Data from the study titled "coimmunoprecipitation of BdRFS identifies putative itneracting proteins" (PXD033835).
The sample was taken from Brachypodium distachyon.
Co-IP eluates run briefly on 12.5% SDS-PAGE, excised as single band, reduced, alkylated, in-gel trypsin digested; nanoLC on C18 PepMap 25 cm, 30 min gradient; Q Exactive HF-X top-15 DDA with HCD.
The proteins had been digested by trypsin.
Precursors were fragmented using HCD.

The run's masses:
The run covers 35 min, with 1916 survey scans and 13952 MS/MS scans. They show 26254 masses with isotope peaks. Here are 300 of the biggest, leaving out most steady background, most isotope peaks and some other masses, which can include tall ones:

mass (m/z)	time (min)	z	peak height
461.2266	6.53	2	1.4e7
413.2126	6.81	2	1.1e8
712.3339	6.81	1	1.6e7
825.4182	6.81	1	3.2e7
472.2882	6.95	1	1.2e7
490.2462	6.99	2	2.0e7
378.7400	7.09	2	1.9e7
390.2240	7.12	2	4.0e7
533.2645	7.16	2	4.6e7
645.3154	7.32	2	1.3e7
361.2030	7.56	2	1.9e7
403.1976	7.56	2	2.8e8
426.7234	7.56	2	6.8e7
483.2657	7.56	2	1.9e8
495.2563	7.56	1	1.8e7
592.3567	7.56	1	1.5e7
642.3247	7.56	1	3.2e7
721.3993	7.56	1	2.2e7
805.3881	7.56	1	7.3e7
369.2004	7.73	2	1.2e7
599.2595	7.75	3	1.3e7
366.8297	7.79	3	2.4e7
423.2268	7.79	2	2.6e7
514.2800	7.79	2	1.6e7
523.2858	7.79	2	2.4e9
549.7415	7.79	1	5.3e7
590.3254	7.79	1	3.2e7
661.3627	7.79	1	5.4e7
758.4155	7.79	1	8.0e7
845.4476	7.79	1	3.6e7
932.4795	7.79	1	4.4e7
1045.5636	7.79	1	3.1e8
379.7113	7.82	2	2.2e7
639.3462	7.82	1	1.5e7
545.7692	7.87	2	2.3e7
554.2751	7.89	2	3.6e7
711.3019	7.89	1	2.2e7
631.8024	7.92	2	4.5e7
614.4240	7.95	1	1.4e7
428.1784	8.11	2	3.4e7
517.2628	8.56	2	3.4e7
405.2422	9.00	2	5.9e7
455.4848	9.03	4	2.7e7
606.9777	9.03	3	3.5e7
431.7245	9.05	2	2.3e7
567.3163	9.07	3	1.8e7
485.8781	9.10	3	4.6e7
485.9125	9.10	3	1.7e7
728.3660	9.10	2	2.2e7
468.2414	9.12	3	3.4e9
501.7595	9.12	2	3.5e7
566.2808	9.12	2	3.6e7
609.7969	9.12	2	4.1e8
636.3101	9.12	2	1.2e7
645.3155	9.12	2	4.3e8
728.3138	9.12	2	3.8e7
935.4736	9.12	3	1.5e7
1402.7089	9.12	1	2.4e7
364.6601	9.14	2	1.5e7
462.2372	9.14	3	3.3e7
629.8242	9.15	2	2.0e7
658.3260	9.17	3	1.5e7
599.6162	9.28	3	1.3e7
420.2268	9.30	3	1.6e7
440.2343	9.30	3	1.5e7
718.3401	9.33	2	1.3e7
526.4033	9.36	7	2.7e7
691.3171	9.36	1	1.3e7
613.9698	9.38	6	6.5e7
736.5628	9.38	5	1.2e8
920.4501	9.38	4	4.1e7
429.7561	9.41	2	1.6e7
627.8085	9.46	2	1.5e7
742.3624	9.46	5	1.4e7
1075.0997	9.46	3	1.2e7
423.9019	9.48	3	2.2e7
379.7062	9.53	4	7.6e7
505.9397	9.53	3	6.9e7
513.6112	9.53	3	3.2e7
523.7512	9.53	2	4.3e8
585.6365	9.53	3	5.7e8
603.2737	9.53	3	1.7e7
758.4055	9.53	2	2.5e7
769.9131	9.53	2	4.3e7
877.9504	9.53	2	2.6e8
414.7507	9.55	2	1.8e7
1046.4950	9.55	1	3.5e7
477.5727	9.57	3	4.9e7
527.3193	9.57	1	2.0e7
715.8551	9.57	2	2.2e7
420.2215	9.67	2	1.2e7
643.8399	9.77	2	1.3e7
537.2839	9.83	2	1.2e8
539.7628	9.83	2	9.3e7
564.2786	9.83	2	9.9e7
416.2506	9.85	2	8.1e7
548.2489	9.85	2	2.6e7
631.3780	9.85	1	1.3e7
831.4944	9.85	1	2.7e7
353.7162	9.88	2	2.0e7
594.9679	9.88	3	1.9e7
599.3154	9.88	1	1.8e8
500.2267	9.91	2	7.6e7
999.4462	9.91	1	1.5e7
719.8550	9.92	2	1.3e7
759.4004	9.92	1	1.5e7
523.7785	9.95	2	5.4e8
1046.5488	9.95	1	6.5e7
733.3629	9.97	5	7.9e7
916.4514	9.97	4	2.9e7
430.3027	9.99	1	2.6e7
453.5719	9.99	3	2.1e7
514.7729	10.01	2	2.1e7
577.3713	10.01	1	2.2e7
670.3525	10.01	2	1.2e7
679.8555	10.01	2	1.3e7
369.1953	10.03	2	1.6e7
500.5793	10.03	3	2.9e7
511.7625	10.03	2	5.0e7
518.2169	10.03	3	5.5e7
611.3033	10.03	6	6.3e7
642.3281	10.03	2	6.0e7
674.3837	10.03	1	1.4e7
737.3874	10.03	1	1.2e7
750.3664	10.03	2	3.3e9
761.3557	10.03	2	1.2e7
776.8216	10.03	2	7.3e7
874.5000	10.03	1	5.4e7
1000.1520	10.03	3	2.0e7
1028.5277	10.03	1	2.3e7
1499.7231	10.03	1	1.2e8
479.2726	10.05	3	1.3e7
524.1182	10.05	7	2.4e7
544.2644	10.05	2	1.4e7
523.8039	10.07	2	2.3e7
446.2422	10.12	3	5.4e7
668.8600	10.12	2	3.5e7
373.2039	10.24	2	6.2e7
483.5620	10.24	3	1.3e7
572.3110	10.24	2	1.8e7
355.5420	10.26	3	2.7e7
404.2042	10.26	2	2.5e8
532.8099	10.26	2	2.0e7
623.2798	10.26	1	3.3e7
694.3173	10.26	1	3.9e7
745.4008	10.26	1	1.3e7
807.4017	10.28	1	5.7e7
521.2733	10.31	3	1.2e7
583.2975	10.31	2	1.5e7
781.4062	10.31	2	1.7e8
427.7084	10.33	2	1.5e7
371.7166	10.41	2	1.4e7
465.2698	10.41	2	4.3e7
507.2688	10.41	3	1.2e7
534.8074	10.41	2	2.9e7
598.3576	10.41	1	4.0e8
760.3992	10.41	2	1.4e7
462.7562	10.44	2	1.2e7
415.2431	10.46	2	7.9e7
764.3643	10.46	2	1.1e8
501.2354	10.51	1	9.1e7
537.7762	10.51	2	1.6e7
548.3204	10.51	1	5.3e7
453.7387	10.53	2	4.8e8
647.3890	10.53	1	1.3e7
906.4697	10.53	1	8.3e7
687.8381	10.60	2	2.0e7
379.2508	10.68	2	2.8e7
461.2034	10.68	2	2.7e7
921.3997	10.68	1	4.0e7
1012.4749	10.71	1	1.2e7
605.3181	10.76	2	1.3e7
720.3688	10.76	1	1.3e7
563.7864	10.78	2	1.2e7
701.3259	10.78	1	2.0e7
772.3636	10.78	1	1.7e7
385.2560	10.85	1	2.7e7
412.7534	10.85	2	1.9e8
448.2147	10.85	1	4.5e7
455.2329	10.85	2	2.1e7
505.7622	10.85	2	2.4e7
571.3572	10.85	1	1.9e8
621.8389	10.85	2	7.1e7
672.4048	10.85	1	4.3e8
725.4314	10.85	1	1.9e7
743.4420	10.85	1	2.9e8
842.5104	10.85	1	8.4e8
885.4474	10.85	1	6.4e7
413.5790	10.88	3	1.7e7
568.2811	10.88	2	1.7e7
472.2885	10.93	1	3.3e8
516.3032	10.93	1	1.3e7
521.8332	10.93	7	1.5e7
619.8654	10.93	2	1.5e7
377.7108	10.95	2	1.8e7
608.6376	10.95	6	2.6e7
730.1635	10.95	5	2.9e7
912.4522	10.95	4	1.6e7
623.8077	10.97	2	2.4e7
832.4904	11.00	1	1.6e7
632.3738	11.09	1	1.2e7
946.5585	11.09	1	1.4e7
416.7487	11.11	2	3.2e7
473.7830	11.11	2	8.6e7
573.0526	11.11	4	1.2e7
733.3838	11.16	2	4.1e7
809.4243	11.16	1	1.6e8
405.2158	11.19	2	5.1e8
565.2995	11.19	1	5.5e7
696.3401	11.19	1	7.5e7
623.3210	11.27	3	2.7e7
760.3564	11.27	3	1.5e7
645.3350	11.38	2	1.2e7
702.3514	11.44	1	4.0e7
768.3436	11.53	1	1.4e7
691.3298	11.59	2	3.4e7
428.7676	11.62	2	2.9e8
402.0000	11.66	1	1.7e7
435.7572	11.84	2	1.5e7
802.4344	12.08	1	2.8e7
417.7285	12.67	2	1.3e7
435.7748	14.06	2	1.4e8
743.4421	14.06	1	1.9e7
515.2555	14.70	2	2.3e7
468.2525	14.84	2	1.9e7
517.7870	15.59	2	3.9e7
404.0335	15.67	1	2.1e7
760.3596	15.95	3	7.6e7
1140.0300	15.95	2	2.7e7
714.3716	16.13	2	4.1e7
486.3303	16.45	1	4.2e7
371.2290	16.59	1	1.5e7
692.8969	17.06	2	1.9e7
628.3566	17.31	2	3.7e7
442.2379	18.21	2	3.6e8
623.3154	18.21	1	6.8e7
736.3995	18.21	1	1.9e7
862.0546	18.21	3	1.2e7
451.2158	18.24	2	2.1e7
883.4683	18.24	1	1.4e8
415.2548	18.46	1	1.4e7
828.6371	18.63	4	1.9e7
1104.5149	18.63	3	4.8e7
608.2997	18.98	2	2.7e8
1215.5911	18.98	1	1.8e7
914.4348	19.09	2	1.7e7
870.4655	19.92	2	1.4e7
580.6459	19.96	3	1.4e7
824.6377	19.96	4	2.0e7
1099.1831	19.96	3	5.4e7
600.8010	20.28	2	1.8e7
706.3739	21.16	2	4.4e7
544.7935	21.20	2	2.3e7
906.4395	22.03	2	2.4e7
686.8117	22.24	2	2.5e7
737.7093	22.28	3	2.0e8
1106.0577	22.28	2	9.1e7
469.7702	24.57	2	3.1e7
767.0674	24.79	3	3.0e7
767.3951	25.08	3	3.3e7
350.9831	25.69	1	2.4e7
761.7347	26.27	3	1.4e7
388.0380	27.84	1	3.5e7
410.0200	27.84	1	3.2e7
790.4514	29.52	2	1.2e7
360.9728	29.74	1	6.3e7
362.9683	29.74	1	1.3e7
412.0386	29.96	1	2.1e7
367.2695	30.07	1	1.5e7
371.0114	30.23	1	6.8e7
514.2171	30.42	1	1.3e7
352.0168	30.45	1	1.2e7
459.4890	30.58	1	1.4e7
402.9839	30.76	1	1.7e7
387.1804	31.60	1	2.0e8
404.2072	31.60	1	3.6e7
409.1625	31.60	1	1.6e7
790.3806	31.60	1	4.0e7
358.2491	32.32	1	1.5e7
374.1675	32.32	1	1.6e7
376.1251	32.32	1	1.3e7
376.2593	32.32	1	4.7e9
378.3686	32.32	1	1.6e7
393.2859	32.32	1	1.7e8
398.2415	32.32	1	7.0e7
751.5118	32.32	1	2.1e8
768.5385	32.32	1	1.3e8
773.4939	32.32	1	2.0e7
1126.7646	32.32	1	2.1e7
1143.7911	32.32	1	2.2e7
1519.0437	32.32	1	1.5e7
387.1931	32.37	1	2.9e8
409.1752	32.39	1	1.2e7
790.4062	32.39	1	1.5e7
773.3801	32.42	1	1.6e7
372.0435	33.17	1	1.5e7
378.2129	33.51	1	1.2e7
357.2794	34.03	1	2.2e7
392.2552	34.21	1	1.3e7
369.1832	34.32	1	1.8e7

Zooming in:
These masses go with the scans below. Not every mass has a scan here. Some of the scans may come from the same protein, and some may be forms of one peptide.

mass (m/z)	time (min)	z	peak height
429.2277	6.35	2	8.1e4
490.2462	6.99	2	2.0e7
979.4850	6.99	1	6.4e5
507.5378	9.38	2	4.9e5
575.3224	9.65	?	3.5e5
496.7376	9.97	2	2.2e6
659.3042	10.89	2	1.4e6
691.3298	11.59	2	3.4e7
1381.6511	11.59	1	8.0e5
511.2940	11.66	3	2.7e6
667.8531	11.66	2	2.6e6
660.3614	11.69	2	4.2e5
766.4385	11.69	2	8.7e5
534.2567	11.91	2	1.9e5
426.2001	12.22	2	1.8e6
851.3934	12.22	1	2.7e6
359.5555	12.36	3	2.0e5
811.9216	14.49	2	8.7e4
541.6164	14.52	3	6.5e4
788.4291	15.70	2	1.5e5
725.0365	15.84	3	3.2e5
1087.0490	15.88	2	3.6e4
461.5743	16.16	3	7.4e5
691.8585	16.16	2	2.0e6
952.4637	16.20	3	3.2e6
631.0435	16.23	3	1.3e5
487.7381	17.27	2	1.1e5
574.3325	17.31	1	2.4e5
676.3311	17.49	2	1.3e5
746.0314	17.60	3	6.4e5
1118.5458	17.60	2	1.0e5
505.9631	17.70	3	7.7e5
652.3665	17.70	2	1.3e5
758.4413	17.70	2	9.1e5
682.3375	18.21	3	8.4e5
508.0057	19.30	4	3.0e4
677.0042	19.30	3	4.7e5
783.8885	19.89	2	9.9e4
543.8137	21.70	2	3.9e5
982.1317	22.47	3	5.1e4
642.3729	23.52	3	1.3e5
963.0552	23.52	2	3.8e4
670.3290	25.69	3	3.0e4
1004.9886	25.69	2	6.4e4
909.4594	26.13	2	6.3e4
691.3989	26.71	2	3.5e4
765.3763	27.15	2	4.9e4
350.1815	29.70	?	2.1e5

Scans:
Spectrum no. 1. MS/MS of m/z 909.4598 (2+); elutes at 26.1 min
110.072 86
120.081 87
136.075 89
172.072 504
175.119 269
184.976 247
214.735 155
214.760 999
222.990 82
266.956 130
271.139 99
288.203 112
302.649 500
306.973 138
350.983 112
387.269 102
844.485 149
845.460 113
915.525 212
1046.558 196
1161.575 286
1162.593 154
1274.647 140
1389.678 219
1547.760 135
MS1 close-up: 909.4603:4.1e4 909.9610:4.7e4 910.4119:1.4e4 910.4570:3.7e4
Ion assignments: 172.072 = b2+; 175.119 = y1+; 271.139 = b3+; 288.203 = y2+; 387.269 = y3+; 844.485 = y7+; 915.525 = y8+; 1046.558 = y9+; 1161.575 = y10+; 1389.678 = y12+; 1547.760 = y14+
Sequences that fit:
1) GNVGTDLDMATNELVLR (confidence 0.99)
Protein: Glucose-6-phosphate 1-dehydrogenase (LOC100832069, I1H4M6)

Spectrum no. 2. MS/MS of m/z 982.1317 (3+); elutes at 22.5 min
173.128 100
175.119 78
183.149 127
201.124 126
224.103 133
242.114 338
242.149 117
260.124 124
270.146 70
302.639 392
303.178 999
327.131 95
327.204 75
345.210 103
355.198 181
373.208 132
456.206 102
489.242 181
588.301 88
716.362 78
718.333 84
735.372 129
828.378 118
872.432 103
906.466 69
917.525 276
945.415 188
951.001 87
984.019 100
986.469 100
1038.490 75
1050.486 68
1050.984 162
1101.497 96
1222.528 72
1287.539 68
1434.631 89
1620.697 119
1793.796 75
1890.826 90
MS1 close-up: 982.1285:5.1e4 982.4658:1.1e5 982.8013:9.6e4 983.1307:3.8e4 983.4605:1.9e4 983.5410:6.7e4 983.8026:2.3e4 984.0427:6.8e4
Ion assignments: 173.128 = SL-CO internal; 175.119 = y1+; 201.124 = SL internal; 242.114 = b3-H2O+; 242.149 = LQ internal; 260.124 = b3+; 303.178 = y2+; 345.210 = a4+; 355.198 = b4-H2O+; 373.208 = b4+; 456.206 = PTAAD internal; 489.242 = y4+; 588.301 = y5+; 716.362 = b7+; 718.333 = y6-NH3+; 735.372 = y6+; 828.378 = b8-NH3+; 872.432 = y7+; 945.415 = y17++; 986.469 = y8+; 1038.490 = b10-NH3+; 1050.486 = y19++; 1050.984 = y19++ iso1; 1101.497 = y9+; 1222.528 = y22++; 1287.539 = y11+; 1434.631 = y12+; 1620.697 = y14+
Sequences that fit:
1) ATSLQNTEPLPTAADFGEDNHFVADQR (confidence 0.99)
Protein: Amine oxidase domain-containing protein (BRADI_3g20677v3, A0A0Q3I6A4)

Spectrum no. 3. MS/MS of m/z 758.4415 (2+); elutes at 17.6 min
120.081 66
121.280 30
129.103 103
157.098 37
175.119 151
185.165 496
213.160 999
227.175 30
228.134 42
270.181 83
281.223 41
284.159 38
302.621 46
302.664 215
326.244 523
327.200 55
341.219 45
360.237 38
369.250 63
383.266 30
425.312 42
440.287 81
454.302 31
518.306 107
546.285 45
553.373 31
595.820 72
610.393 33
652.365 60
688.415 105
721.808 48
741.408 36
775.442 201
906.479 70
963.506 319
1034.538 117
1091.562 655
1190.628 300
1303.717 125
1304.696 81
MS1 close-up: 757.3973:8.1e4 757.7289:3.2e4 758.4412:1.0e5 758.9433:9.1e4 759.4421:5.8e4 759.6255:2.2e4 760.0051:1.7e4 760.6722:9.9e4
Ion assignments: 129.103 = VG-CO internal; 157.098 = VG internal; 175.119 = y1+; 185.165 = a2+; 213.160 = b2+; 227.175 = II internal; 228.134 = VGA internal; 270.181 = IVG internal; 326.244 = b3+; 341.219 = IVGA internal; 360.237 = y3+; 383.266 = IIVG internal; 425.312 = b4+; 518.306 = y5+; 546.285 = y12++; 553.373 = b6+; 595.820 = y13++; 610.393 = b7+; 652.365 = y14++; 688.415 = y7+; 775.442 = y8+; 906.479 = y9+; 963.506 = y10+; 1034.538 = y11+; 1091.562 = y12+; 1190.628 = y13+; 1303.717 = y14+
Sequences that fit:
1) VIIVGAGMSGISAGKR (confidence 0.99)
Protein: Amine oxidase domain-containing protein (BRADI_3g20677v3, A0A0Q3I6A4)

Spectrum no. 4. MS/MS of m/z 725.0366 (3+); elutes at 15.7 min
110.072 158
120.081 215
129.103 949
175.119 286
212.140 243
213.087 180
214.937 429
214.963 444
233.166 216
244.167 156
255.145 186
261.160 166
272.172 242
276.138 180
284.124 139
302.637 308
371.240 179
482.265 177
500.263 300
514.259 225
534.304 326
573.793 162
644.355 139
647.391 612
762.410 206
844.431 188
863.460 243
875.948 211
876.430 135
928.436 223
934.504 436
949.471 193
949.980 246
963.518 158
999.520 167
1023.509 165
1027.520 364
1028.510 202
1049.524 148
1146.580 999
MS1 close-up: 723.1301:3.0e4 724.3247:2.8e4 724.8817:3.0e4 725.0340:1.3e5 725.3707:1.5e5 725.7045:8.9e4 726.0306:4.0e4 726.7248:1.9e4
Ion assignments: 110.072 = imm. H; 120.081 = imm. F; 175.119 = y1+; 212.140 = b2-CH4SO+; 213.087 = PD internal; 255.145 = y2-NH3+; 272.172 = y2+; 276.138 = b2+; 284.124 = PDA internal; 371.240 = y3+; 514.259 = b8++; 534.304 = y4+; 573.793 = y10++; 647.391 = y5+; 762.410 = y6+; 863.460 = y7+; 875.948 = y15++; 928.436 = b7+; 934.504 = y8+; 949.471 = y16++; 949.980 = y16++ iso1; 963.518 = b8-CH4SO+; 999.520 = a8+; 1027.520 = b8+; 1049.524 = y9+; 1146.580 = y10+
Sequences that fit:
1) KM[Oxidation]FPDRHVPDATDIYVPR (confidence 0.99)
Protein: Amine oxidase domain-containing protein (BRADI_3g20677v3, A0A0Q3I6A4)

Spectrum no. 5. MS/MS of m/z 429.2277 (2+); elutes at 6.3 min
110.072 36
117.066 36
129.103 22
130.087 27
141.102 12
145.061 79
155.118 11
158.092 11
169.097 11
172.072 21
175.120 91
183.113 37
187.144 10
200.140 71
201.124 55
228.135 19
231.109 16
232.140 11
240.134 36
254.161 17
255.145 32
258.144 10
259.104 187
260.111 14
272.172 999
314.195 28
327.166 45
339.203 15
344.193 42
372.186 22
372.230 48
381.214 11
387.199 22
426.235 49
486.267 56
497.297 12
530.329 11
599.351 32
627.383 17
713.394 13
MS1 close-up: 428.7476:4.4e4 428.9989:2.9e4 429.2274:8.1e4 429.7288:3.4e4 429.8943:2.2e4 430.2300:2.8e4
Ion assignments: 117.066 = a2+; 145.061 = b2+; 158.092 = y1-NH3+; 172.072 = GN internal; 175.120 = y1+; 200.140 = NI-CO internal; 228.135 = NI internal; 231.109 = a3+; 254.161 = y2-H2O+; 255.145 = y2-NH3+; 259.104 = b3+; 272.172 = y2+; 344.193 = a4+; 372.186 = b4+; 387.199 = y3+; 486.267 = y4+; 599.351 = y5+; 713.394 = y6+
Sequences that fit:
1) SGNIVDPR (confidence 0.99)
Protein: Amine oxidase domain-containing protein (BRADI_3g20677v3, A0A0Q3I6A4)

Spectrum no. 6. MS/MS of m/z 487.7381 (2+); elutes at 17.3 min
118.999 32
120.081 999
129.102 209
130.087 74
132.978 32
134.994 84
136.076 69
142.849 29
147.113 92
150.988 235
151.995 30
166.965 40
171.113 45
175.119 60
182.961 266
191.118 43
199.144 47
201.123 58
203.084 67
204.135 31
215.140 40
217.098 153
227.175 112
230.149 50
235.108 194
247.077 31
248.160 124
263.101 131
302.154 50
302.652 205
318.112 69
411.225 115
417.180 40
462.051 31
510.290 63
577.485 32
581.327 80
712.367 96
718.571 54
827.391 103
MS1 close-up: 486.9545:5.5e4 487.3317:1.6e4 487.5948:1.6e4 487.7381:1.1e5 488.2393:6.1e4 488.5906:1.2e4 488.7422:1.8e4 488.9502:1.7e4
Ion assignments: 120.081 = imm. F; 129.102 = y1-H2O+; 130.087 = y1-NH3+; 136.076 = imm. Y; 147.113 = y1+; 171.113 = AV internal; 203.084 = MA internal; 230.149 = y2-H2O+; 235.108 = a2+; 248.160 = y2+; 263.101 = b2+; 302.154 = MAV internal; 318.112 = DMA internal; 411.225 = y3+; 417.180 = DMAV internal; 510.290 = y4+; 581.327 = y5+; 712.367 = y6+; 827.391 = y7+
Sequences that fit:
1) FDMAVYTK (confidence 0.99)
Protein: Amine oxidase domain-containing protein (BRADI_3g20677v3, A0A0Q3I6A4)

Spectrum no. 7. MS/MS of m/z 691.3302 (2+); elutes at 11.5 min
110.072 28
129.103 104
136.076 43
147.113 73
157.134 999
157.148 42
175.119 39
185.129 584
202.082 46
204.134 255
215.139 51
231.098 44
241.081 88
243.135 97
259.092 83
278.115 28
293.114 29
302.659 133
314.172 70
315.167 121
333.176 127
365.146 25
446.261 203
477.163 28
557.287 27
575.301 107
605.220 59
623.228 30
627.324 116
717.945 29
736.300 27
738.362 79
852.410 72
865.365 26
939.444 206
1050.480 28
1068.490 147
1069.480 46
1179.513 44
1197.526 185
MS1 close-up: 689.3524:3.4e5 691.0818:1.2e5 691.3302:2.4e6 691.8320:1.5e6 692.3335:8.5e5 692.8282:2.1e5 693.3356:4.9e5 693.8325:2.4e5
Ion assignments: 129.103 = y1-H2O+; 136.076 = imm. Y; 147.113 = y1+; 157.134 = a2+; 185.129 = b2+; 202.082 = SN internal; 204.134 = y2+; 215.139 = LE-CO internal; 231.098 = EE-CO internal; 241.081 = EE-H2O internal; 243.135 = LE internal; 259.092 = EE internal; 278.115 = NY internal; 293.114 = YE internal; 314.172 = b3+; 315.167 = y3-H2O+; 333.176 = y3+; 365.146 = SNY internal; 446.261 = y4+; 575.301 = y5+; 738.362 = y6+; 852.410 = y7+; 939.444 = y8+; 1050.480 = y9-H2O+; 1068.490 = y9+; 1179.513 = y10-H2O+; 1197.526 = y10+
Sequences that fit:
1) ALEESNYELEGK (confidence 0.99)
Protein: Keratin, type I cytoskeletal 10 (KRT10, P13645, Homo sapiens) (or a close relative), a common contaminant

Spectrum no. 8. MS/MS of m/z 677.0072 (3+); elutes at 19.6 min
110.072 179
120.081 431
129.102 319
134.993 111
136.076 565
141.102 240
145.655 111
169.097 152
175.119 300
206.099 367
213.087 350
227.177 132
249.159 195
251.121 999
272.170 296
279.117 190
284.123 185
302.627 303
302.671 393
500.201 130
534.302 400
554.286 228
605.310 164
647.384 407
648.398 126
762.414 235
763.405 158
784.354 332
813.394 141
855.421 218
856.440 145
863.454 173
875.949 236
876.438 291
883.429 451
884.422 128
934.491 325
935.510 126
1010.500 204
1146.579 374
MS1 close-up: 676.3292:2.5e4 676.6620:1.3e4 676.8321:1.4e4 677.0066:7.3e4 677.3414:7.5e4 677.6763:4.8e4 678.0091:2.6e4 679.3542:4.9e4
Against scan 4, the neutral mass is about 144.09 Da lighter. Recurring here: that scan's y2+, y4+, y5+, y6+, y7+, y8+, y10+ and y15++. Shifted by that mass: scan 4's b7+ to 784.354 (b6+ here), b8+ to 883.429 (b7+ here).
Ion assignments: 110.072 = imm. H; 120.081 = imm. F; 136.076 = imm. Y; 175.119 = y1+; 213.087 = PD internal; 251.121 = a2+; 272.170 = y2+; 279.117 = b2+; 284.123 = PDA internal; 500.201 = PDATD internal; 534.302 = y4+; 647.384 = y5+; 762.414 = y6+; 784.354 = b6+; 863.454 = y7+; 875.949 = y15++; 883.429 = b7+; 934.491 = y8+; 1146.579 = y10+
Sequences that fit:
1) MFPDRHVPDATDIYVPR (confidence 0.99)
Protein: Amine oxidase domain-containing protein (BRADI_3g20677v3, A0A0Q3I6A4)

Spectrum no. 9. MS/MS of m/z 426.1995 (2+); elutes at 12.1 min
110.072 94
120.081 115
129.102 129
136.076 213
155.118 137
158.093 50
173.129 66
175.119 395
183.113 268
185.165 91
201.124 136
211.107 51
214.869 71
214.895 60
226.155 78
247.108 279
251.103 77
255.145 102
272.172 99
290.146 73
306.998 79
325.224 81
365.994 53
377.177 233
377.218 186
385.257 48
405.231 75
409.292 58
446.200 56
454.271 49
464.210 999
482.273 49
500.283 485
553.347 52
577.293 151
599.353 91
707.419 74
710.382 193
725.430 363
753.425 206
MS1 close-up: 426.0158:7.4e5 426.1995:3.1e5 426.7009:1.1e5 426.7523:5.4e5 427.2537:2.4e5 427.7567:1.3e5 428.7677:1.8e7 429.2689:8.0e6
Ion assignments: 136.076 = imm. Y; 158.093 = y1-NH3+; 175.119 = y1+; 247.108 = a2+; 290.146 = y2+; 377.177 = y3+; 446.200 = y4-H2O+; 464.210 = y4+; 577.293 = y5+
Sequences that fit:
1) [Gln->pyro-Glu]-QYLSSDR (confidence 0.99)
Protein: Amine oxidase domain-containing protein (BRADI_3g20677v3, A0A0Q3I6A4)

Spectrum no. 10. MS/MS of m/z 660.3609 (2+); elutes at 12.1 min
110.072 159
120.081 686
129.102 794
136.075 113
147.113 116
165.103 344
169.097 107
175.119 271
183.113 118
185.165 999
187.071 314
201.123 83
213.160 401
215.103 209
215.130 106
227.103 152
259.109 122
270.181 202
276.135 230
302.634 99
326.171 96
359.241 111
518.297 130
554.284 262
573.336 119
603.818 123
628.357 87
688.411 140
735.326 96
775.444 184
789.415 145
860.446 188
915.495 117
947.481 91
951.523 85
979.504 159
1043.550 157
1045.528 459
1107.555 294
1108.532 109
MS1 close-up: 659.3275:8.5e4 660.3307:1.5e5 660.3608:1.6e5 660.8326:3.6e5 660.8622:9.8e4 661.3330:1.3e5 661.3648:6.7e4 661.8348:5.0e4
Compared with scan 3, this peptide measures about 196.16 Da lighter. Recurring here: that scan's y1+, y7+ and y8+. Moved by the same mass, divided by the ion's charge: that scan's y14+ to 1107.555 (y12+ here), y14++ to 554.284 (y12++ here).
Ion assignments: 175.119 = y1+; 185.165 = a2+; 213.160 = b2+; 270.181 = b3+; 554.284 = y12++; 603.818 = y13++; 628.357 = prec-CH4SO++; 688.411 = y7+; 775.444 = y8+; 979.504 = y10+; 1107.555 = y12+
Sequences that fit:
1) IVGAGM[Oxidation]SGISAGKR (confidence 0.99)
Protein: Amine oxidase domain-containing protein (BRADI_3g20677v3, A0A0Q3I6A4)

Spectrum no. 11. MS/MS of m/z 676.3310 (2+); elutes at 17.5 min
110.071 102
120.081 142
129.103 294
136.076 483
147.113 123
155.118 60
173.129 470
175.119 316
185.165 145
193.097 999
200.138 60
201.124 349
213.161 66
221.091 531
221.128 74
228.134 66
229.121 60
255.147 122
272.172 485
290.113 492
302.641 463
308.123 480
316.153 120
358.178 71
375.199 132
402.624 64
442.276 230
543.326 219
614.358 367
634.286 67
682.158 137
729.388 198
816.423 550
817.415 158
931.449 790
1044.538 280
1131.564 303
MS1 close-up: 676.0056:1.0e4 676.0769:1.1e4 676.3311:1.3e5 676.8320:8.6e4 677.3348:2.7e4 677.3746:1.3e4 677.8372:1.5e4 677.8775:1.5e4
Ion assignments: 136.076 = imm. Y; 173.129 = SL-CO internal; 175.119 = y1+; 193.097 = a2+; 201.124 = SL internal; 221.091 = b2+; 255.147 = y2-NH3+; 272.172 = y2+; 290.113 = b3-H2O+; 308.123 = b3+; 316.153 = SLD internal; 442.276 = y4+; 543.326 = y5+; 614.358 = y6+; 729.388 = y7+; 816.423 = y8+; 931.449 = y9+; 1044.538 = y10+; 1131.564 = y11+
Sequences that fit:
1) GYSLDSDATGLPR (confidence 0.99)
Protein: Dynamin-related protein 3A (LOC100821795, A0A2K2DGS5)

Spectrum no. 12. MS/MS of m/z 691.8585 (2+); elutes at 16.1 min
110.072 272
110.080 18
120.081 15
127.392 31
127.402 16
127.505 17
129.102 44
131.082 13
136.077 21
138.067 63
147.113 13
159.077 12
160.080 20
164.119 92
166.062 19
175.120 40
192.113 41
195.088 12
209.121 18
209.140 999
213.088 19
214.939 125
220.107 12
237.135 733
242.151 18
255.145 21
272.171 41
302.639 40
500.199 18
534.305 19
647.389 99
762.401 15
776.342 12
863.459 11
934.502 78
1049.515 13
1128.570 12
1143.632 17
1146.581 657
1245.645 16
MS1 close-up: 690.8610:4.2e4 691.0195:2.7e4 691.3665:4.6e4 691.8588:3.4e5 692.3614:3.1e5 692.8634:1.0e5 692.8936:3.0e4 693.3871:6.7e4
Against scan 8, this peptide measures about 646.30 Da lighter. The peaks in common include scan 8's y1+, y2+, y4+, y5+, y6+, y7+, y8+ and y10+. Moved by the same mass: scan 8's b7+ to 237.135 (b2+ here).
Ion assignments: 110.072 = imm. H; 136.077 = imm. Y; 175.120 = y1+; 209.140 = a2+; 213.088 = PD internal; 237.135 = b2+; 255.145 = y2-NH3+; 272.171 = y2+; 500.199 = PDATD internal; 534.305 = y4+; 647.389 = y5+; 762.401 = y6+; 863.459 = y7+; 934.502 = y8+; 1049.515 = y9+; 1128.570 = y10-H2O+; 1146.581 = y10+; 1245.645 = y11+
Sequences that fit:
1) HVPDATDIYVPR (confidence 0.99)
Protein: Amine oxidase domain-containing protein (BRADI_3g20677v3, A0A0Q3I6A4)

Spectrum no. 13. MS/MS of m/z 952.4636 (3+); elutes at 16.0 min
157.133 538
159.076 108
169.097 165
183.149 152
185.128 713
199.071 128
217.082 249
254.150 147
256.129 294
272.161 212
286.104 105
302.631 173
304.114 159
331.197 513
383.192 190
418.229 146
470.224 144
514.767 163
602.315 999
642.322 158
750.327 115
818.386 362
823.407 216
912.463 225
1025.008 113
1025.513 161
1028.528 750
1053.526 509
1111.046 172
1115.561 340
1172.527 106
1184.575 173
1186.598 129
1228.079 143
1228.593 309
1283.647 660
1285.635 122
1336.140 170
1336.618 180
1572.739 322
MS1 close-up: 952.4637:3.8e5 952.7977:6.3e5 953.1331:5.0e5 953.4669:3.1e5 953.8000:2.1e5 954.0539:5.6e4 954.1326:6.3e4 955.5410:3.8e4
Ion assignments: 157.133 = a2+; 159.076 = AS internal; 169.097 = PA internal; 185.128 = b2+; 199.071 = SE-H2O internal; 217.082 = SE internal; 254.150 = b3-H2O+; 256.129 = PAS internal; 272.161 = b3+; 286.104 = SES-H2O internal; 304.114 = SES internal; 331.197 = y3+; 383.192 = b4-H2O+; 418.229 = y4+; 470.224 = b5-H2O+; 514.767 = y10++; 602.315 = y6+; 642.322 = y13++; 750.327 = b7+; 818.386 = y8+; 1025.008 = y20++; 1025.513 = y20++ iso1; 1028.528 = y10+; 1053.526 = y21++; 1111.046 = y22++; 1115.561 = y11+; 1184.575 = y23++; 1186.598 = y12+; 1228.079 = y24++; 1228.593 = b12+; 1283.647 = y13+; 1336.140 = y26++; 1572.739 = b15+
Sequences that fit:
1) IASESFDGPRPAQSEPASPISEPSSPSK (confidence 0.75)

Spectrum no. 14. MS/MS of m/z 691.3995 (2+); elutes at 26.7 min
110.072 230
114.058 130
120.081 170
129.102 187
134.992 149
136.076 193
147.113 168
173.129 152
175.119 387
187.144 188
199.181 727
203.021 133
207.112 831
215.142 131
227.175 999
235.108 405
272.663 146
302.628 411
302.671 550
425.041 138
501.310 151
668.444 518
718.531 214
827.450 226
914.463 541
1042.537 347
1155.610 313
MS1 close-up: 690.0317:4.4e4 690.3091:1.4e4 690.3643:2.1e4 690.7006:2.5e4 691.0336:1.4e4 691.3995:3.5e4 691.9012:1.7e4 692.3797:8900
Ion assignments: 136.076 = imm. Y; 175.119 = y1+; 199.181 = a2+; 227.175 = b2+; 501.310 = y4+; 827.450 = y6+; 914.463 = y7+; 1042.537 = y8+; 1155.610 = y9+
Sequences that fit:
1) LLLQSYYNIVR (confidence 0.99)
Protein: Dynamin-related protein 3A (LOC100821795, A0A2K2DGS5)

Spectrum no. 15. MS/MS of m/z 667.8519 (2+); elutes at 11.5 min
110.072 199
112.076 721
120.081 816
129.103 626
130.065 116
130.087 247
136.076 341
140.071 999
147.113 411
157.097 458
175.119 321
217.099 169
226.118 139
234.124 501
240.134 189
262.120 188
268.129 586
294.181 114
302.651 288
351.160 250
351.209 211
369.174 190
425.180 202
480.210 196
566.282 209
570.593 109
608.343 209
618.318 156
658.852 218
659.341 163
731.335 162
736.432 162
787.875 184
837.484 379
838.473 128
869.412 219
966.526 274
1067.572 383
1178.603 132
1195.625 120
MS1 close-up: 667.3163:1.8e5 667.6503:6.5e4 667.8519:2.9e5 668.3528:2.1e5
Ion assignments: none
Sequences that fit: no confident match

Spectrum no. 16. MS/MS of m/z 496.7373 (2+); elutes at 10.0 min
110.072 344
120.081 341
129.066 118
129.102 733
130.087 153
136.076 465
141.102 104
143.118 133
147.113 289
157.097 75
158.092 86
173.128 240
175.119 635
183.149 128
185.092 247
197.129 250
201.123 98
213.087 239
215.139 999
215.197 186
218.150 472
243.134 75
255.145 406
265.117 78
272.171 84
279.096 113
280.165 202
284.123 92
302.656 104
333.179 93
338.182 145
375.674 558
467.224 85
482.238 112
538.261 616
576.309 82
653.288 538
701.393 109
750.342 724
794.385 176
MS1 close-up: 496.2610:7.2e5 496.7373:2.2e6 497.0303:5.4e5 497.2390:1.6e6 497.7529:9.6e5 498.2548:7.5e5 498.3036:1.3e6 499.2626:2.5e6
Ion assignments: 136.076 = imm. Y; 158.092 = y1-NH3+; 175.119 = y1+; 185.092 = PD-CO internal; 213.087 = PD internal; 215.139 = a2+; 243.134 = b2+; 284.123 = PDA internal; 375.674 = y6++; 467.224 = y3+; 538.261 = y4+; 653.288 = y5+; 750.342 = y6+
Sequences that fit:
1) EIPDAYER (confidence 0.90)
Protein: Glucose-6-phosphate 1-dehydrogenase (LOC100832069, I1H4M6)

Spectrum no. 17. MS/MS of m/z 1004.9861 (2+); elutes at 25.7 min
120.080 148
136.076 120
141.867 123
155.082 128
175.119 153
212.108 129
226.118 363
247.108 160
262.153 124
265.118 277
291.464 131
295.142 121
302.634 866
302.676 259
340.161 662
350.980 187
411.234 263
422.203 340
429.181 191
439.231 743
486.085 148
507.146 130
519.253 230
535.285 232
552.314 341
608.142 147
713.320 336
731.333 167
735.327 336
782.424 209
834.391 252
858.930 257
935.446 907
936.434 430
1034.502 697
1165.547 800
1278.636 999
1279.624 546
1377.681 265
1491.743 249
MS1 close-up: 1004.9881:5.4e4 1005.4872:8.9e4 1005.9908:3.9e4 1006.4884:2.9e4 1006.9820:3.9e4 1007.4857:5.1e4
Ion assignments: 136.076 = imm. Y; 155.082 = PG internal; 175.119 = y1+; 226.118 = PGA internal; 262.153 = y2+; 265.118 = a2+; 340.161 = PGAN internal; 429.181 = b4-H2O+; 439.231 = PGANV internal; 519.253 = y4+; 552.314 = PGANVL internal; 713.320 = b7-H2O+; 731.333 = b7+; 735.327 = y6+; 834.391 = y7+; 858.930 = y16++; 935.446 = y8+; 1034.502 = y9+; 1165.547 = y10+; 1278.636 = y11+; 1377.681 = y12+; 1491.743 = y13+
Sequences that fit:
1) EYPGANVLMVTVTDQESR (confidence 0.99)
Protein: Amine oxidase domain-containing protein (BRADI_3g20677v3, A0A0Q3I6A4)

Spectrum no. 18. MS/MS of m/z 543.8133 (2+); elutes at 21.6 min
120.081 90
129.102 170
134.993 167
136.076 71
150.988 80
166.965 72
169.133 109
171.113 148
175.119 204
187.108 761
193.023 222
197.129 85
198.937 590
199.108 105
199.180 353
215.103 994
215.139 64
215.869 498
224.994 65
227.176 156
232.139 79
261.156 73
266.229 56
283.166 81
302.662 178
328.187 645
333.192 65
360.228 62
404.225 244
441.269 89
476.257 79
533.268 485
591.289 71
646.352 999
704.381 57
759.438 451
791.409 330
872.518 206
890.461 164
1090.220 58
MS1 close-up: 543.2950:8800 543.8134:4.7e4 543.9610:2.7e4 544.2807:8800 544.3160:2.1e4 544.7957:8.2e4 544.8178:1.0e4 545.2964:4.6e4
Ion assignments: 175.119 = y1+; 187.108 = a2+; 199.180 = LI-CO internal; 215.103 = b2+; 227.176 = LI internal; 232.139 = y2+; 328.187 = b3+; 333.192 = y3+; 404.225 = y4+; 441.269 = b4+; 533.268 = y5+; 646.352 = y6+; 759.438 = y7+; 872.518 = y8+
Sequences that fit:
1) DVLILEATGR (confidence 0.99)
Protein: Amine oxidase domain-containing protein (BRADI_3g20677v3, A0A0Q3I6A4)

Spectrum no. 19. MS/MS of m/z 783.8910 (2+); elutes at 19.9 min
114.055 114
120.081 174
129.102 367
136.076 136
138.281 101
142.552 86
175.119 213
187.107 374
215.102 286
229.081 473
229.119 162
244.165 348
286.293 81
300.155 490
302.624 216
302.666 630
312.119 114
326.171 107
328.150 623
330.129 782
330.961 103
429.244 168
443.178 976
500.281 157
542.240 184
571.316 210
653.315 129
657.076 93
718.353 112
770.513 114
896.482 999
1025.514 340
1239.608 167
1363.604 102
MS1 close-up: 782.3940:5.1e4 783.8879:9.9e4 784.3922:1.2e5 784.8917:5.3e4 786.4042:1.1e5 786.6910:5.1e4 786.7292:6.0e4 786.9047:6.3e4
Ion assignments: 114.055 = b1+; 129.102 = y1-H2O+; 187.107 = DV-CO internal; 215.102 = DV internal; 229.081 = b2+; 229.119 = VE internal; 244.165 = y2+; 300.155 = a3+; 326.171 = VEP internal; 328.150 = b3+; 330.129 = DVD internal; 429.244 = y4+; 443.178 = b4+; 500.281 = y5+; 542.240 = b5+; 571.316 = y6+; 718.353 = y14-H2O++; 896.482 = y9+; 1025.514 = y10+; 1239.608 = y12+
Sequences that fit:
1) [Acetyl]-ADVDVEPEVAAGQPK (confidence 0.99)
Protein: 40S ribosomal protein S15 (LOC100836895, I1GM60)

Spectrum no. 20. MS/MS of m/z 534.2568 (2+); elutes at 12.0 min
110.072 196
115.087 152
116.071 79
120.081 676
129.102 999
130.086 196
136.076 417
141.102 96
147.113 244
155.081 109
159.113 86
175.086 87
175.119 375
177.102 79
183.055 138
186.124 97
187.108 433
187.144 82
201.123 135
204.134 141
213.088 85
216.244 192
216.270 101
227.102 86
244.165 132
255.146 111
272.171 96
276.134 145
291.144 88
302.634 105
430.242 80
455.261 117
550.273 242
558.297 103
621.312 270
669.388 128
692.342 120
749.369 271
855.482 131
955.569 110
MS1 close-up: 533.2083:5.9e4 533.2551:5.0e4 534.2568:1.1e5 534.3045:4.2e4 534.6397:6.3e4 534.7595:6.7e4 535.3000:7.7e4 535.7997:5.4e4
Ion assignments: none
Sequences that fit: unidentified

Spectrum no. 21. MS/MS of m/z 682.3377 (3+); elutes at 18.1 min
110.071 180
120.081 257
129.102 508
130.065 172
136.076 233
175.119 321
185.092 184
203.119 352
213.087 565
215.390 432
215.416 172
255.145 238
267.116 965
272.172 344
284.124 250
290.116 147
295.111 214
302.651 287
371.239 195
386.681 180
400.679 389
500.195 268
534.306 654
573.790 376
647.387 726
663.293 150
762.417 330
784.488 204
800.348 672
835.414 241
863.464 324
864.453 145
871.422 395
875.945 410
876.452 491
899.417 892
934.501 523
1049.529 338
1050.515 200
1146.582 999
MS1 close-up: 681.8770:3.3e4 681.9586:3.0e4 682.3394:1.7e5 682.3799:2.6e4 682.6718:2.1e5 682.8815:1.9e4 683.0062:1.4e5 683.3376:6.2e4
Relative to scan 8, this peptide measures about 15.99 Da heavier. The peaks in common include that scan's y2+, y4+, y5+, y6+, y7+, y8+, y10+ and y15++. Moved by the same mass: scan 8's b2+ to 295.111, b6+ to 800.348, b7+ to 899.417.
Ion assignments: 110.071 = imm. H; 120.081 = imm. F; 136.076 = imm. Y; 175.119 = y1+; 185.092 = PD-CO internal; 213.087 = PD internal; 255.145 = y2-NH3+; 267.116 = a2+; 272.172 = y2+; 284.124 = PDA internal; 295.111 = b2+; 371.239 = y3+; 400.679 = b6++; 500.195 = PDATD internal; 534.306 = y4+; 573.790 = y10++; 647.387 = y5+; 663.293 = b5+; 762.417 = y6+; 800.348 = b6+; 863.464 = y7+; 871.422 = a7+; 875.945 = y15++; 876.452 = y15++ iso1; 899.417 = b7+; 934.501 = y8+; 1049.529 = y9+; 1146.582 = y10+
Sequences that fit:
1) M[Oxidation]FPDRHVPDATDIYVPR (confidence 0.99)
Protein: Amine oxidase domain-containing protein (BRADI_3g20677v3, A0A0Q3I6A4)

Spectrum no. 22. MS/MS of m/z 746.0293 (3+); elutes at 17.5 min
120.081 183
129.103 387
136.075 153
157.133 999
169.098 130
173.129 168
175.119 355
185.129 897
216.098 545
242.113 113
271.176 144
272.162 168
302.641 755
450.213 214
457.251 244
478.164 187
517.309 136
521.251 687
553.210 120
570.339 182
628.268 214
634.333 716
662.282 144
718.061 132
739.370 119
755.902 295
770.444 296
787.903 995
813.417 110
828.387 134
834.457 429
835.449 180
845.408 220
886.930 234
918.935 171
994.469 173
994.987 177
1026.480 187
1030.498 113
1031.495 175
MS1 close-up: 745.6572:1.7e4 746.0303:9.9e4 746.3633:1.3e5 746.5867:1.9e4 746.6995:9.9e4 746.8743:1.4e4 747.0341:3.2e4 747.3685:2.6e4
Ion assignments: 157.133 = a2+; 175.119 = y1+; 185.129 = b2+; 216.098 = SQ internal; 242.113 = PSG internal; 272.162 = b3+; 450.213 = y3+; 457.251 = y4-CH4SO+; 478.164 = SQM[Oxidation]D internal; 521.251 = y4+; 570.339 = y5-CH4SO+; 628.268 = PSGRDD internal; 634.333 = y5+; 662.282 = b6+; 739.370 = y13++; 755.902 = y14-CH4SO++; 787.903 = y14++; 834.457 = y7+; 886.930 = y16-CH4SO++; 918.935 = y16++; 1026.480 = y18++
Sequences that fit:
1) LASQM[Oxidation]DPSGRDDISILAM[Oxidation]QR (confidence 0.99)
Protein: Amine oxidase domain-containing protein (BRADI_3g20677v3, A0A0Q3I6A4)

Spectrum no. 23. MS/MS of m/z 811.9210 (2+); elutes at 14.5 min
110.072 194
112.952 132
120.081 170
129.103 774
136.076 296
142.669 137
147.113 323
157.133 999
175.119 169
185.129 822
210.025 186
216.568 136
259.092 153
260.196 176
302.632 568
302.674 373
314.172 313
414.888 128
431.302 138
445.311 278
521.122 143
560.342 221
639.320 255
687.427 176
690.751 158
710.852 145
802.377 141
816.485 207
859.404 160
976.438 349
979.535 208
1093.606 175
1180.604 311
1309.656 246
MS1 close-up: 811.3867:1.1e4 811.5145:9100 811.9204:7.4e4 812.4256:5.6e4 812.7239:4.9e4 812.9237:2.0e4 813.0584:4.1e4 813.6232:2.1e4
Compared with scan 7, the neutral mass is about 241.18 Da heavier. Shared peaks include scan 7's b2+, b3+ and y1+. Shifted by that mass: scan 7's y2+ to 445.311 (y4+ here), y4+ to 687.427 (y6+ here), y5+ to 816.485 (y7+ here), y6+ to 979.535 (y8+ here), y7+ to 1093.606 (y9+ here).
Ion assignments: 129.103 = y1-H2O+; 136.076 = imm. Y; 147.113 = y1+; 157.133 = a2+; 185.129 = b2+; 259.092 = EE internal; 260.196 = y2+; 314.172 = b3+; 445.311 = y4+; 687.427 = y6+; 710.852 = y12-H2O++; 816.485 = y7+; 979.535 = y8+; 1093.606 = y9+; 1180.604 = y10+; 1309.656 = y11+
Sequences that fit:
1) ALEESNYELEGKIK (confidence 0.99)
Protein: Keratin, type I cytoskeletal 10 (KRT10, P13645, Homo sapiens) (or a close relative), a common contaminant

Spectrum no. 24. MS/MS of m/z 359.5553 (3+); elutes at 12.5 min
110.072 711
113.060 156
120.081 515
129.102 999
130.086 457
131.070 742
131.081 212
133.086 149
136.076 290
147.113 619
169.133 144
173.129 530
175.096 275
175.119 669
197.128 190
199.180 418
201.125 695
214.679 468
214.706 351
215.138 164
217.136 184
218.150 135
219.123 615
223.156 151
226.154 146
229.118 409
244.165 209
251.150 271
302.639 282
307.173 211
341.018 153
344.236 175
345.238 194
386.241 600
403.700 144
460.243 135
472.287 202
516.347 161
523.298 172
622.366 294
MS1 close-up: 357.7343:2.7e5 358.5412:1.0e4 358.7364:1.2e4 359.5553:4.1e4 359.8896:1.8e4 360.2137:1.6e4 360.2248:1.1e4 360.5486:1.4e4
Ion assignments: 110.072 = imm. H; 129.102 = y1-H2O+; 130.086 = y1-NH3+; 147.113 = y1+; 199.180 = a2+; 201.125 = y2-NH3+; 218.150 = y2+; 386.241 = y4+; 523.298 = y5+; 622.366 = y6+
Sequences that fit:
1) ILDIVHPAAK (confidence 0.98)
Protein: T-complex protein 1 subunit eta (LOC100831054, I1HXE7)

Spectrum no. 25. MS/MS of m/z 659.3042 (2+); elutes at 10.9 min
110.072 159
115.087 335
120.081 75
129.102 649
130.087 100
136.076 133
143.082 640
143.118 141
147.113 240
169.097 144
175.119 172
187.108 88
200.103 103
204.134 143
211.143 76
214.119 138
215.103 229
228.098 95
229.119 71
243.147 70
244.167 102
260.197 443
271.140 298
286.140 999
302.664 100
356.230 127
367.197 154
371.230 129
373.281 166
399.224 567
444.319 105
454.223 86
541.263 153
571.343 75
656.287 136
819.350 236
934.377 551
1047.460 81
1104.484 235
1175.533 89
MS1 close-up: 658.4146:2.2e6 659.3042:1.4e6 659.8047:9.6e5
Ion assignments: 115.087 = a2+; 129.102 = y1-H2O+; 130.087 = y1-NH3+; 136.076 = imm. Y; 143.082 = b2+; 147.113 = y1+; 187.108 = y2-NH3+; 200.103 = AAG internal; 204.134 = y2+; 214.119 = b3+; 229.119 = ID internal; 243.147 = a4+; 271.140 = b4+; 286.140 = GID internal; 367.197 = y3+; 541.263 = y5+; 656.287 = y6+; 819.350 = y7+; 934.377 = y8+; 1047.460 = y9+; 1104.484 = y10+
Sequences that fit:
1) AAAGIDYDSSYGK (confidence 0.99)
Protein: Uncharacterized protein (LOC100843243, I1H0M4)

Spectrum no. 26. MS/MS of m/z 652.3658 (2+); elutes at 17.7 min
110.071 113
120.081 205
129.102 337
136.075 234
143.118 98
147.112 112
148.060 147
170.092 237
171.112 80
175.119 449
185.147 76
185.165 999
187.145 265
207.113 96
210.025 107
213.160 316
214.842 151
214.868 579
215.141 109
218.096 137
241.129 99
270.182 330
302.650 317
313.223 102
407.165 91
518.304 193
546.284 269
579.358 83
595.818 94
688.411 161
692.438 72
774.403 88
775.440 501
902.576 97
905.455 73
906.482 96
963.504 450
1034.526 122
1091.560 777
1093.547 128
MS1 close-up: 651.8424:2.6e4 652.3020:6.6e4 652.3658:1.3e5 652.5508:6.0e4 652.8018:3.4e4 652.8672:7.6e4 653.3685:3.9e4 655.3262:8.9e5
Relative to scan 10, this peptide measures about 15.99 Da lighter. Shared peaks include that scan's b2+, b3+, y1+, y7+ and y8+. Moved by the same mass, divided by the ion's charge: scan 10's y10+ to 963.504, y12+ to 1091.560, y12++ to 546.284, y13++ to 595.818.
Ion assignments: 143.118 = GI-CO internal; 171.112 = GI internal; 175.119 = y1+; 185.165 = a2+; 213.160 = b2+; 270.182 = b3+; 518.304 = y5+; 546.284 = y12++; 595.818 = y13++; 688.411 = y7+; 775.440 = y8+; 906.482 = y9+; 963.504 = y10+; 1091.560 = y12+
Sequences that fit:
1) IVGAGMSGISAGKR (confidence 0.99)
Protein: Amine oxidase domain-containing protein (BRADI_3g20677v3, A0A0Q3I6A4)

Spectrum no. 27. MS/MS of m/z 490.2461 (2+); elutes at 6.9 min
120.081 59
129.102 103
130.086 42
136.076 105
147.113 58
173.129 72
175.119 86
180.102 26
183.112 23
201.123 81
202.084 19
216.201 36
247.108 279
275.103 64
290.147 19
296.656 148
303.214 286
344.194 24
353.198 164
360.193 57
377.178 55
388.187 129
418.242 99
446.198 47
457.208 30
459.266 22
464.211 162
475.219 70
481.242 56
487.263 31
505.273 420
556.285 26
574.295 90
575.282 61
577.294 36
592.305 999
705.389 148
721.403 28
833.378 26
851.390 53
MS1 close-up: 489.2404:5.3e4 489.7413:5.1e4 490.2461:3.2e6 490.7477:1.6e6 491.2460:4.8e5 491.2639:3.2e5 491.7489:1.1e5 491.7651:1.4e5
Compared with scan 9, this peptide measures about 128.09 Da heavier. Shifted by that mass: scan 9's y1+ to 303.214 (y2+ here), y2+ to 418.242 (y3+ here), y3+ to 505.273 (y4+ here), y4+ to 592.305 (y5+ here), y5+ to 705.389 (y6+ here).
Ion assignments: 129.102 = y1-H2O+; 130.086 = y1-NH3+; 136.076 = imm. Y; 147.113 = y1+; 173.129 = LS-CO internal; 183.112 = LS-H2O internal; 201.123 = LS internal; 247.108 = a2+; 275.103 = b2+; 296.656 = y5++; 303.214 = y2+; 344.194 = y6-H2O++; 353.198 = y6++; 360.193 = a3+; 388.187 = b3+; 418.242 = y3+; 446.198 = SSDR internal; 457.208 = b4-H2O+; 475.219 = b4+; 481.242 = prec-H2O++; 487.263 = y4-H2O+; 505.273 = y4+; 574.295 = y5-H2O+; 575.282 = y5-NH3+; 592.305 = y5+; 705.389 = y6+; 833.378 = b7+
Sequences that fit:
1) [Gln->pyro-Glu]-QYLSSDRK (confidence 0.99)
Protein: Amine oxidase domain-containing protein (BRADI_3g20677v3, A0A0Q3I6A4)

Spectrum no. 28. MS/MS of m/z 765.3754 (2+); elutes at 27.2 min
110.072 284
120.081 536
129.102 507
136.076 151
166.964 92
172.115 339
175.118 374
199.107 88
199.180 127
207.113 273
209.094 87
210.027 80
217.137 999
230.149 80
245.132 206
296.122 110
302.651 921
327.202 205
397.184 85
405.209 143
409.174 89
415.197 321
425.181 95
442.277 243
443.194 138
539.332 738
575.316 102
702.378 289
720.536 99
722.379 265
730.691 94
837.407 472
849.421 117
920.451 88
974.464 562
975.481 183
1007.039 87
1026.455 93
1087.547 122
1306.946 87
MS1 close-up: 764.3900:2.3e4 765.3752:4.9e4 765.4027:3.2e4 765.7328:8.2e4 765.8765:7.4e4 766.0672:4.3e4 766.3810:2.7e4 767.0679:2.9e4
Ion assignments: 110.072 = imm. H; 120.081 = imm. F; 175.118 = y1+; 209.094 = b2+; 296.122 = b3+; 405.209 = y3+; 415.197 = a4+; 425.181 = b4-H2O+; 443.194 = b4+; 575.316 = y5+; 722.379 = y6+; 837.407 = y7+; 974.464 = y8+; 1026.455 = b9+; 1087.547 = y9+
Sequences that fit:
1) [Gln->pyro-Glu]-QPSFLHDFAVTER (confidence 0.99)
Protein: Uncharacterized protein (LOC100845393, I1ICZ4)

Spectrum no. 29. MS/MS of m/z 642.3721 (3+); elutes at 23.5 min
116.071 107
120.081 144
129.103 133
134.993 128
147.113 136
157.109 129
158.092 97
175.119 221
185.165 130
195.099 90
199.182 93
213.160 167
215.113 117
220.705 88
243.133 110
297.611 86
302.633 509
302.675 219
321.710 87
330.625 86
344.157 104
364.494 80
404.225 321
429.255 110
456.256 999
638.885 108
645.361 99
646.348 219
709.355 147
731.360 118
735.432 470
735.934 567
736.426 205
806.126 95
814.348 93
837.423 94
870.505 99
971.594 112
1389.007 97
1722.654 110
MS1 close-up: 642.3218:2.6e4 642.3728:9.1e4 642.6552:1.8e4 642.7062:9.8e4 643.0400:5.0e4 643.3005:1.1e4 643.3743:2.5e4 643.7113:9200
Compared with scan 18, the neutral mass is about 838.48 Da heavier. Recurring here: scan 18's y1+, y4+ and y6+.
Ion assignments: 157.109 = y1-H2O+; 158.092 = y1-NH3+; 175.119 = y1+; 215.113 = y2-NH3+; 404.225 = y4+; 456.256 = b4+; 646.348 = y6+; 735.432 = y14++; 735.934 = y14++ iso1; 971.594 = y9+
Sequences that fit:
1) RLADAGVRDVLILEATGR (confidence 0.90)
Protein: Amine oxidase domain-containing protein (BRADI_3g20677v3, A0A0Q3I6A4)

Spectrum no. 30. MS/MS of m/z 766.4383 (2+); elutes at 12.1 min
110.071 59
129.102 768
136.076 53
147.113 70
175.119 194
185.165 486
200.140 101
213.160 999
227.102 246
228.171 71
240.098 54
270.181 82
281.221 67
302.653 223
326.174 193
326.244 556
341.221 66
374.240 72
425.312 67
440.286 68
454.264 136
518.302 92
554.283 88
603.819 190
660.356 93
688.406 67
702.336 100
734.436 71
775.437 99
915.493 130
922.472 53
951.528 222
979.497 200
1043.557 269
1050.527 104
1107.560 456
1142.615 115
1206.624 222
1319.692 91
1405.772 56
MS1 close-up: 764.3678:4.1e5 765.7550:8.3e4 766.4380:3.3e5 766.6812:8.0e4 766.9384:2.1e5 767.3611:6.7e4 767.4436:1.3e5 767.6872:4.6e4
Compared with scan 3, the neutral mass is about 15.99 Da heavier. The peaks in common include that scan's b2+, b3+, b4+, y1+, y5+, y7+ and y8+. Moved by the same mass, divided by the ion's charge: that scan's y9+ to 922.472, y10+ to 979.497, y11+ to 1050.527, y12+ to 1107.560, y12++ to 554.283.
Ion assignments: 175.119 = y1+; 185.165 = a2+; 213.160 = b2+; 270.181 = IVG internal; 326.244 = b3+; 425.312 = b4+; 518.302 = y5+; 554.283 = y12++; 603.819 = y13++; 660.356 = y14++; 688.406 = y7+; 734.436 = prec-CH4SO++; 775.437 = y8+; 915.493 = y10-CH4SO+; 922.472 = y9+; 979.497 = y10+; 1043.557 = y12-CH4SO+; 1050.527 = y11+; 1107.560 = y12+; 1206.624 = y13+; 1319.692 = y14+
Sequences that fit:
1) VIIVGAGM[Oxidation]SGISAGKR (confidence 0.99)
Protein: Amine oxidase domain-containing protein (BRADI_3g20677v3, A0A0Q3I6A4)

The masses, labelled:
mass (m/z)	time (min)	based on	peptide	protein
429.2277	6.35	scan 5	SGNIVDPR	Amine oxidase domain-containing protein (A0A0Q3I6A4)
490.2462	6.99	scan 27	[Gln->pyro-Glu]-QYLSSDRK	Amine oxidase domain-containing protein (A0A0Q3I6A4)
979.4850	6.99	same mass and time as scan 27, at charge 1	[Gln->pyro-Glu]-QYLSSDRK	Amine oxidase domain-containing protein (A0A0Q3I6A4)
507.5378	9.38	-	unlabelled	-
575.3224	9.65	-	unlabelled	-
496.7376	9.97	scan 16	EIPDAYER	Glucose-6-phosphate 1-dehydrogenase (I1H4M6)
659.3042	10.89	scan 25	AAAGIDYDSSYGK	Uncharacterized protein (I1H0M4)
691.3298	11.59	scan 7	ALEESNYELEGK	KRT10 of Homo sapiens (or a close relative), a contaminant
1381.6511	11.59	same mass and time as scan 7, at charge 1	ALEESNYELEGK	KRT10 of Homo sapiens (or a close relative), a contaminant
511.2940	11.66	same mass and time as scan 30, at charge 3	VIIVGAGM[Oxidation]SGISAGKR	Amine oxidase domain-containing protein (A0A0Q3I6A4)
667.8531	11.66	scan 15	unlabelled	-
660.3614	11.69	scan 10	IVGAGM[Oxidation]SGISAGKR	Amine oxidase domain-containing protein (A0A0Q3I6A4)
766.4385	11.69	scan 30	VIIVGAGM[Oxidation]SGISAGKR	Amine oxidase domain-containing protein (A0A0Q3I6A4)
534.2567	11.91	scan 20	unlabelled	-
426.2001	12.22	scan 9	[Gln->pyro-Glu]-QYLSSDR	Amine oxidase domain-containing protein (A0A0Q3I6A4)
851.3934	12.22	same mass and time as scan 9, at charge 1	[Gln->pyro-Glu]-QYLSSDR	Amine oxidase domain-containing protein (A0A0Q3I6A4)
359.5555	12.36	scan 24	ILDIVHPAAK	T-complex protein 1 subunit eta (I1HXE7)
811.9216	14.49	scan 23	ALEESNYELEGKIK	KRT10 of Homo sapiens (or a close relative), a contaminant
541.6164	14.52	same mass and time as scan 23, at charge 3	ALEESNYELEGKIK	KRT10 of Homo sapiens (or a close relative), a contaminant
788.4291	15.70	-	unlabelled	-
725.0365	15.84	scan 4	KM[Oxidation]FPDRHVPDATDIYVPR	Amine oxidase domain-containing protein (A0A0Q3I6A4)
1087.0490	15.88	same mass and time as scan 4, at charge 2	KM[Oxidation]FPDRHVPDATDIYVPR	Amine oxidase domain-containing protein (A0A0Q3I6A4)
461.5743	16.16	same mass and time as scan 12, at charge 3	HVPDATDIYVPR	Amine oxidase domain-containing protein (A0A0Q3I6A4)
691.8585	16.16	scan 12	HVPDATDIYVPR	Amine oxidase domain-containing protein (A0A0Q3I6A4)
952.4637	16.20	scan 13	IASESFDGPRPAQSEPASPISEPSSPSK (uncertain)	-
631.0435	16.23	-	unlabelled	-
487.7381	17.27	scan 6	FDMAVYTK	Amine oxidase domain-containing protein (A0A0Q3I6A4)
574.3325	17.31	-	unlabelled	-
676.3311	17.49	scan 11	GYSLDSDATGLPR	Dynamin-related protein 3A (A0A2K2DGS5)
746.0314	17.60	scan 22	LASQM[Oxidation]DPSGRDDISILAM[Oxidation]QR	Amine oxidase domain-containing protein (A0A0Q3I6A4)
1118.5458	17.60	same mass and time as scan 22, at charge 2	LASQM[Oxidation]DPSGRDDISILAM[Oxidation]QR	Amine oxidase domain-containing protein (A0A0Q3I6A4)
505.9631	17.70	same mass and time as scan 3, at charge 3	VIIVGAGMSGISAGKR	Amine oxidase domain-containing protein (A0A0Q3I6A4)
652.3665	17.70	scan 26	IVGAGMSGISAGKR	Amine oxidase domain-containing protein (A0A0Q3I6A4)
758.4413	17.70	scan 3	VIIVGAGMSGISAGKR	Amine oxidase domain-containing protein (A0A0Q3I6A4)
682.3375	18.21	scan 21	M[Oxidation]FPDRHVPDATDIYVPR	Amine oxidase domain-containing protein (A0A0Q3I6A4)
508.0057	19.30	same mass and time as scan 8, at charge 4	MFPDRHVPDATDIYVPR	Amine oxidase domain-containing protein (A0A0Q3I6A4)
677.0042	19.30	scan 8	MFPDRHVPDATDIYVPR	Amine oxidase domain-containing protein (A0A0Q3I6A4)
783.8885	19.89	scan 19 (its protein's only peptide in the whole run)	[Acetyl]-ADVDVEPEVAAGQPK	40S ribosomal protein S15 (I1GM60) (rests on one peptide)
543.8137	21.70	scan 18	DVLILEATGR	Amine oxidase domain-containing protein (A0A0Q3I6A4)
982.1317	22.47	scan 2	ATSLQNTEPLPTAADFGEDNHFVADQR	Amine oxidase domain-containing protein (A0A0Q3I6A4)
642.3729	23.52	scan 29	RLADAGVRDVLILEATGR	Amine oxidase domain-containing protein (A0A0Q3I6A4)
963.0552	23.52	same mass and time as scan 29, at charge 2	RLADAGVRDVLILEATGR	Amine oxidase domain-containing protein (A0A0Q3I6A4)
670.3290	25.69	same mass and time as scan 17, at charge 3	EYPGANVLMVTVTDQESR	Amine oxidase domain-containing protein (A0A0Q3I6A4)
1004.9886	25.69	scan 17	EYPGANVLMVTVTDQESR	Amine oxidase domain-containing protein (A0A0Q3I6A4)
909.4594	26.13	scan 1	GNVGTDLDMATNELVLR	Glucose-6-phosphate 1-dehydrogenase (I1H4M6)
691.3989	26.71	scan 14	LLLQSYYNIVR	Dynamin-related protein 3A (A0A2K2DGS5)
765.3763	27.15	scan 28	[Gln->pyro-Glu]-QPSFLHDFAVTER	Uncharacterized protein (I1ICZ4)
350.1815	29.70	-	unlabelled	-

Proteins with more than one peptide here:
- Scans 1 and 16: 2 peptides of Glucose-6-phosphate 1-dehydrogenase (LOC100832069, I1H4M6). These scans cover residues 436-452 and 490-497 of its 570 residues.
- Scans 2, 3, 4, 5, 6, 8, 9, 10, 12, 17, 18, 21, 22, 26, 27, 29 and 30: 14 peptides of Amine oxidase domain-containing protein (BRADI_3g20677v3, A0A0Q3I6A4). These scans cover residues 31-63, 140-159, 191-217, 229-244, 307-314, 352-369 and 389-406 of its 493 residues.
- Scans 7 and 23: 2 peptides of Keratin, type I cytoskeletal 10 (KRT10, P13645, Homo sapiens), a common contaminant. These scans cover residues 166-179 of its 584 residues.
- Scans 11 and 14: 2 peptides of Dynamin-related protein 3A (LOC100821795, A0A2K2DGS5). These scans cover residues 673-683 and 764-776 of its 823 residues.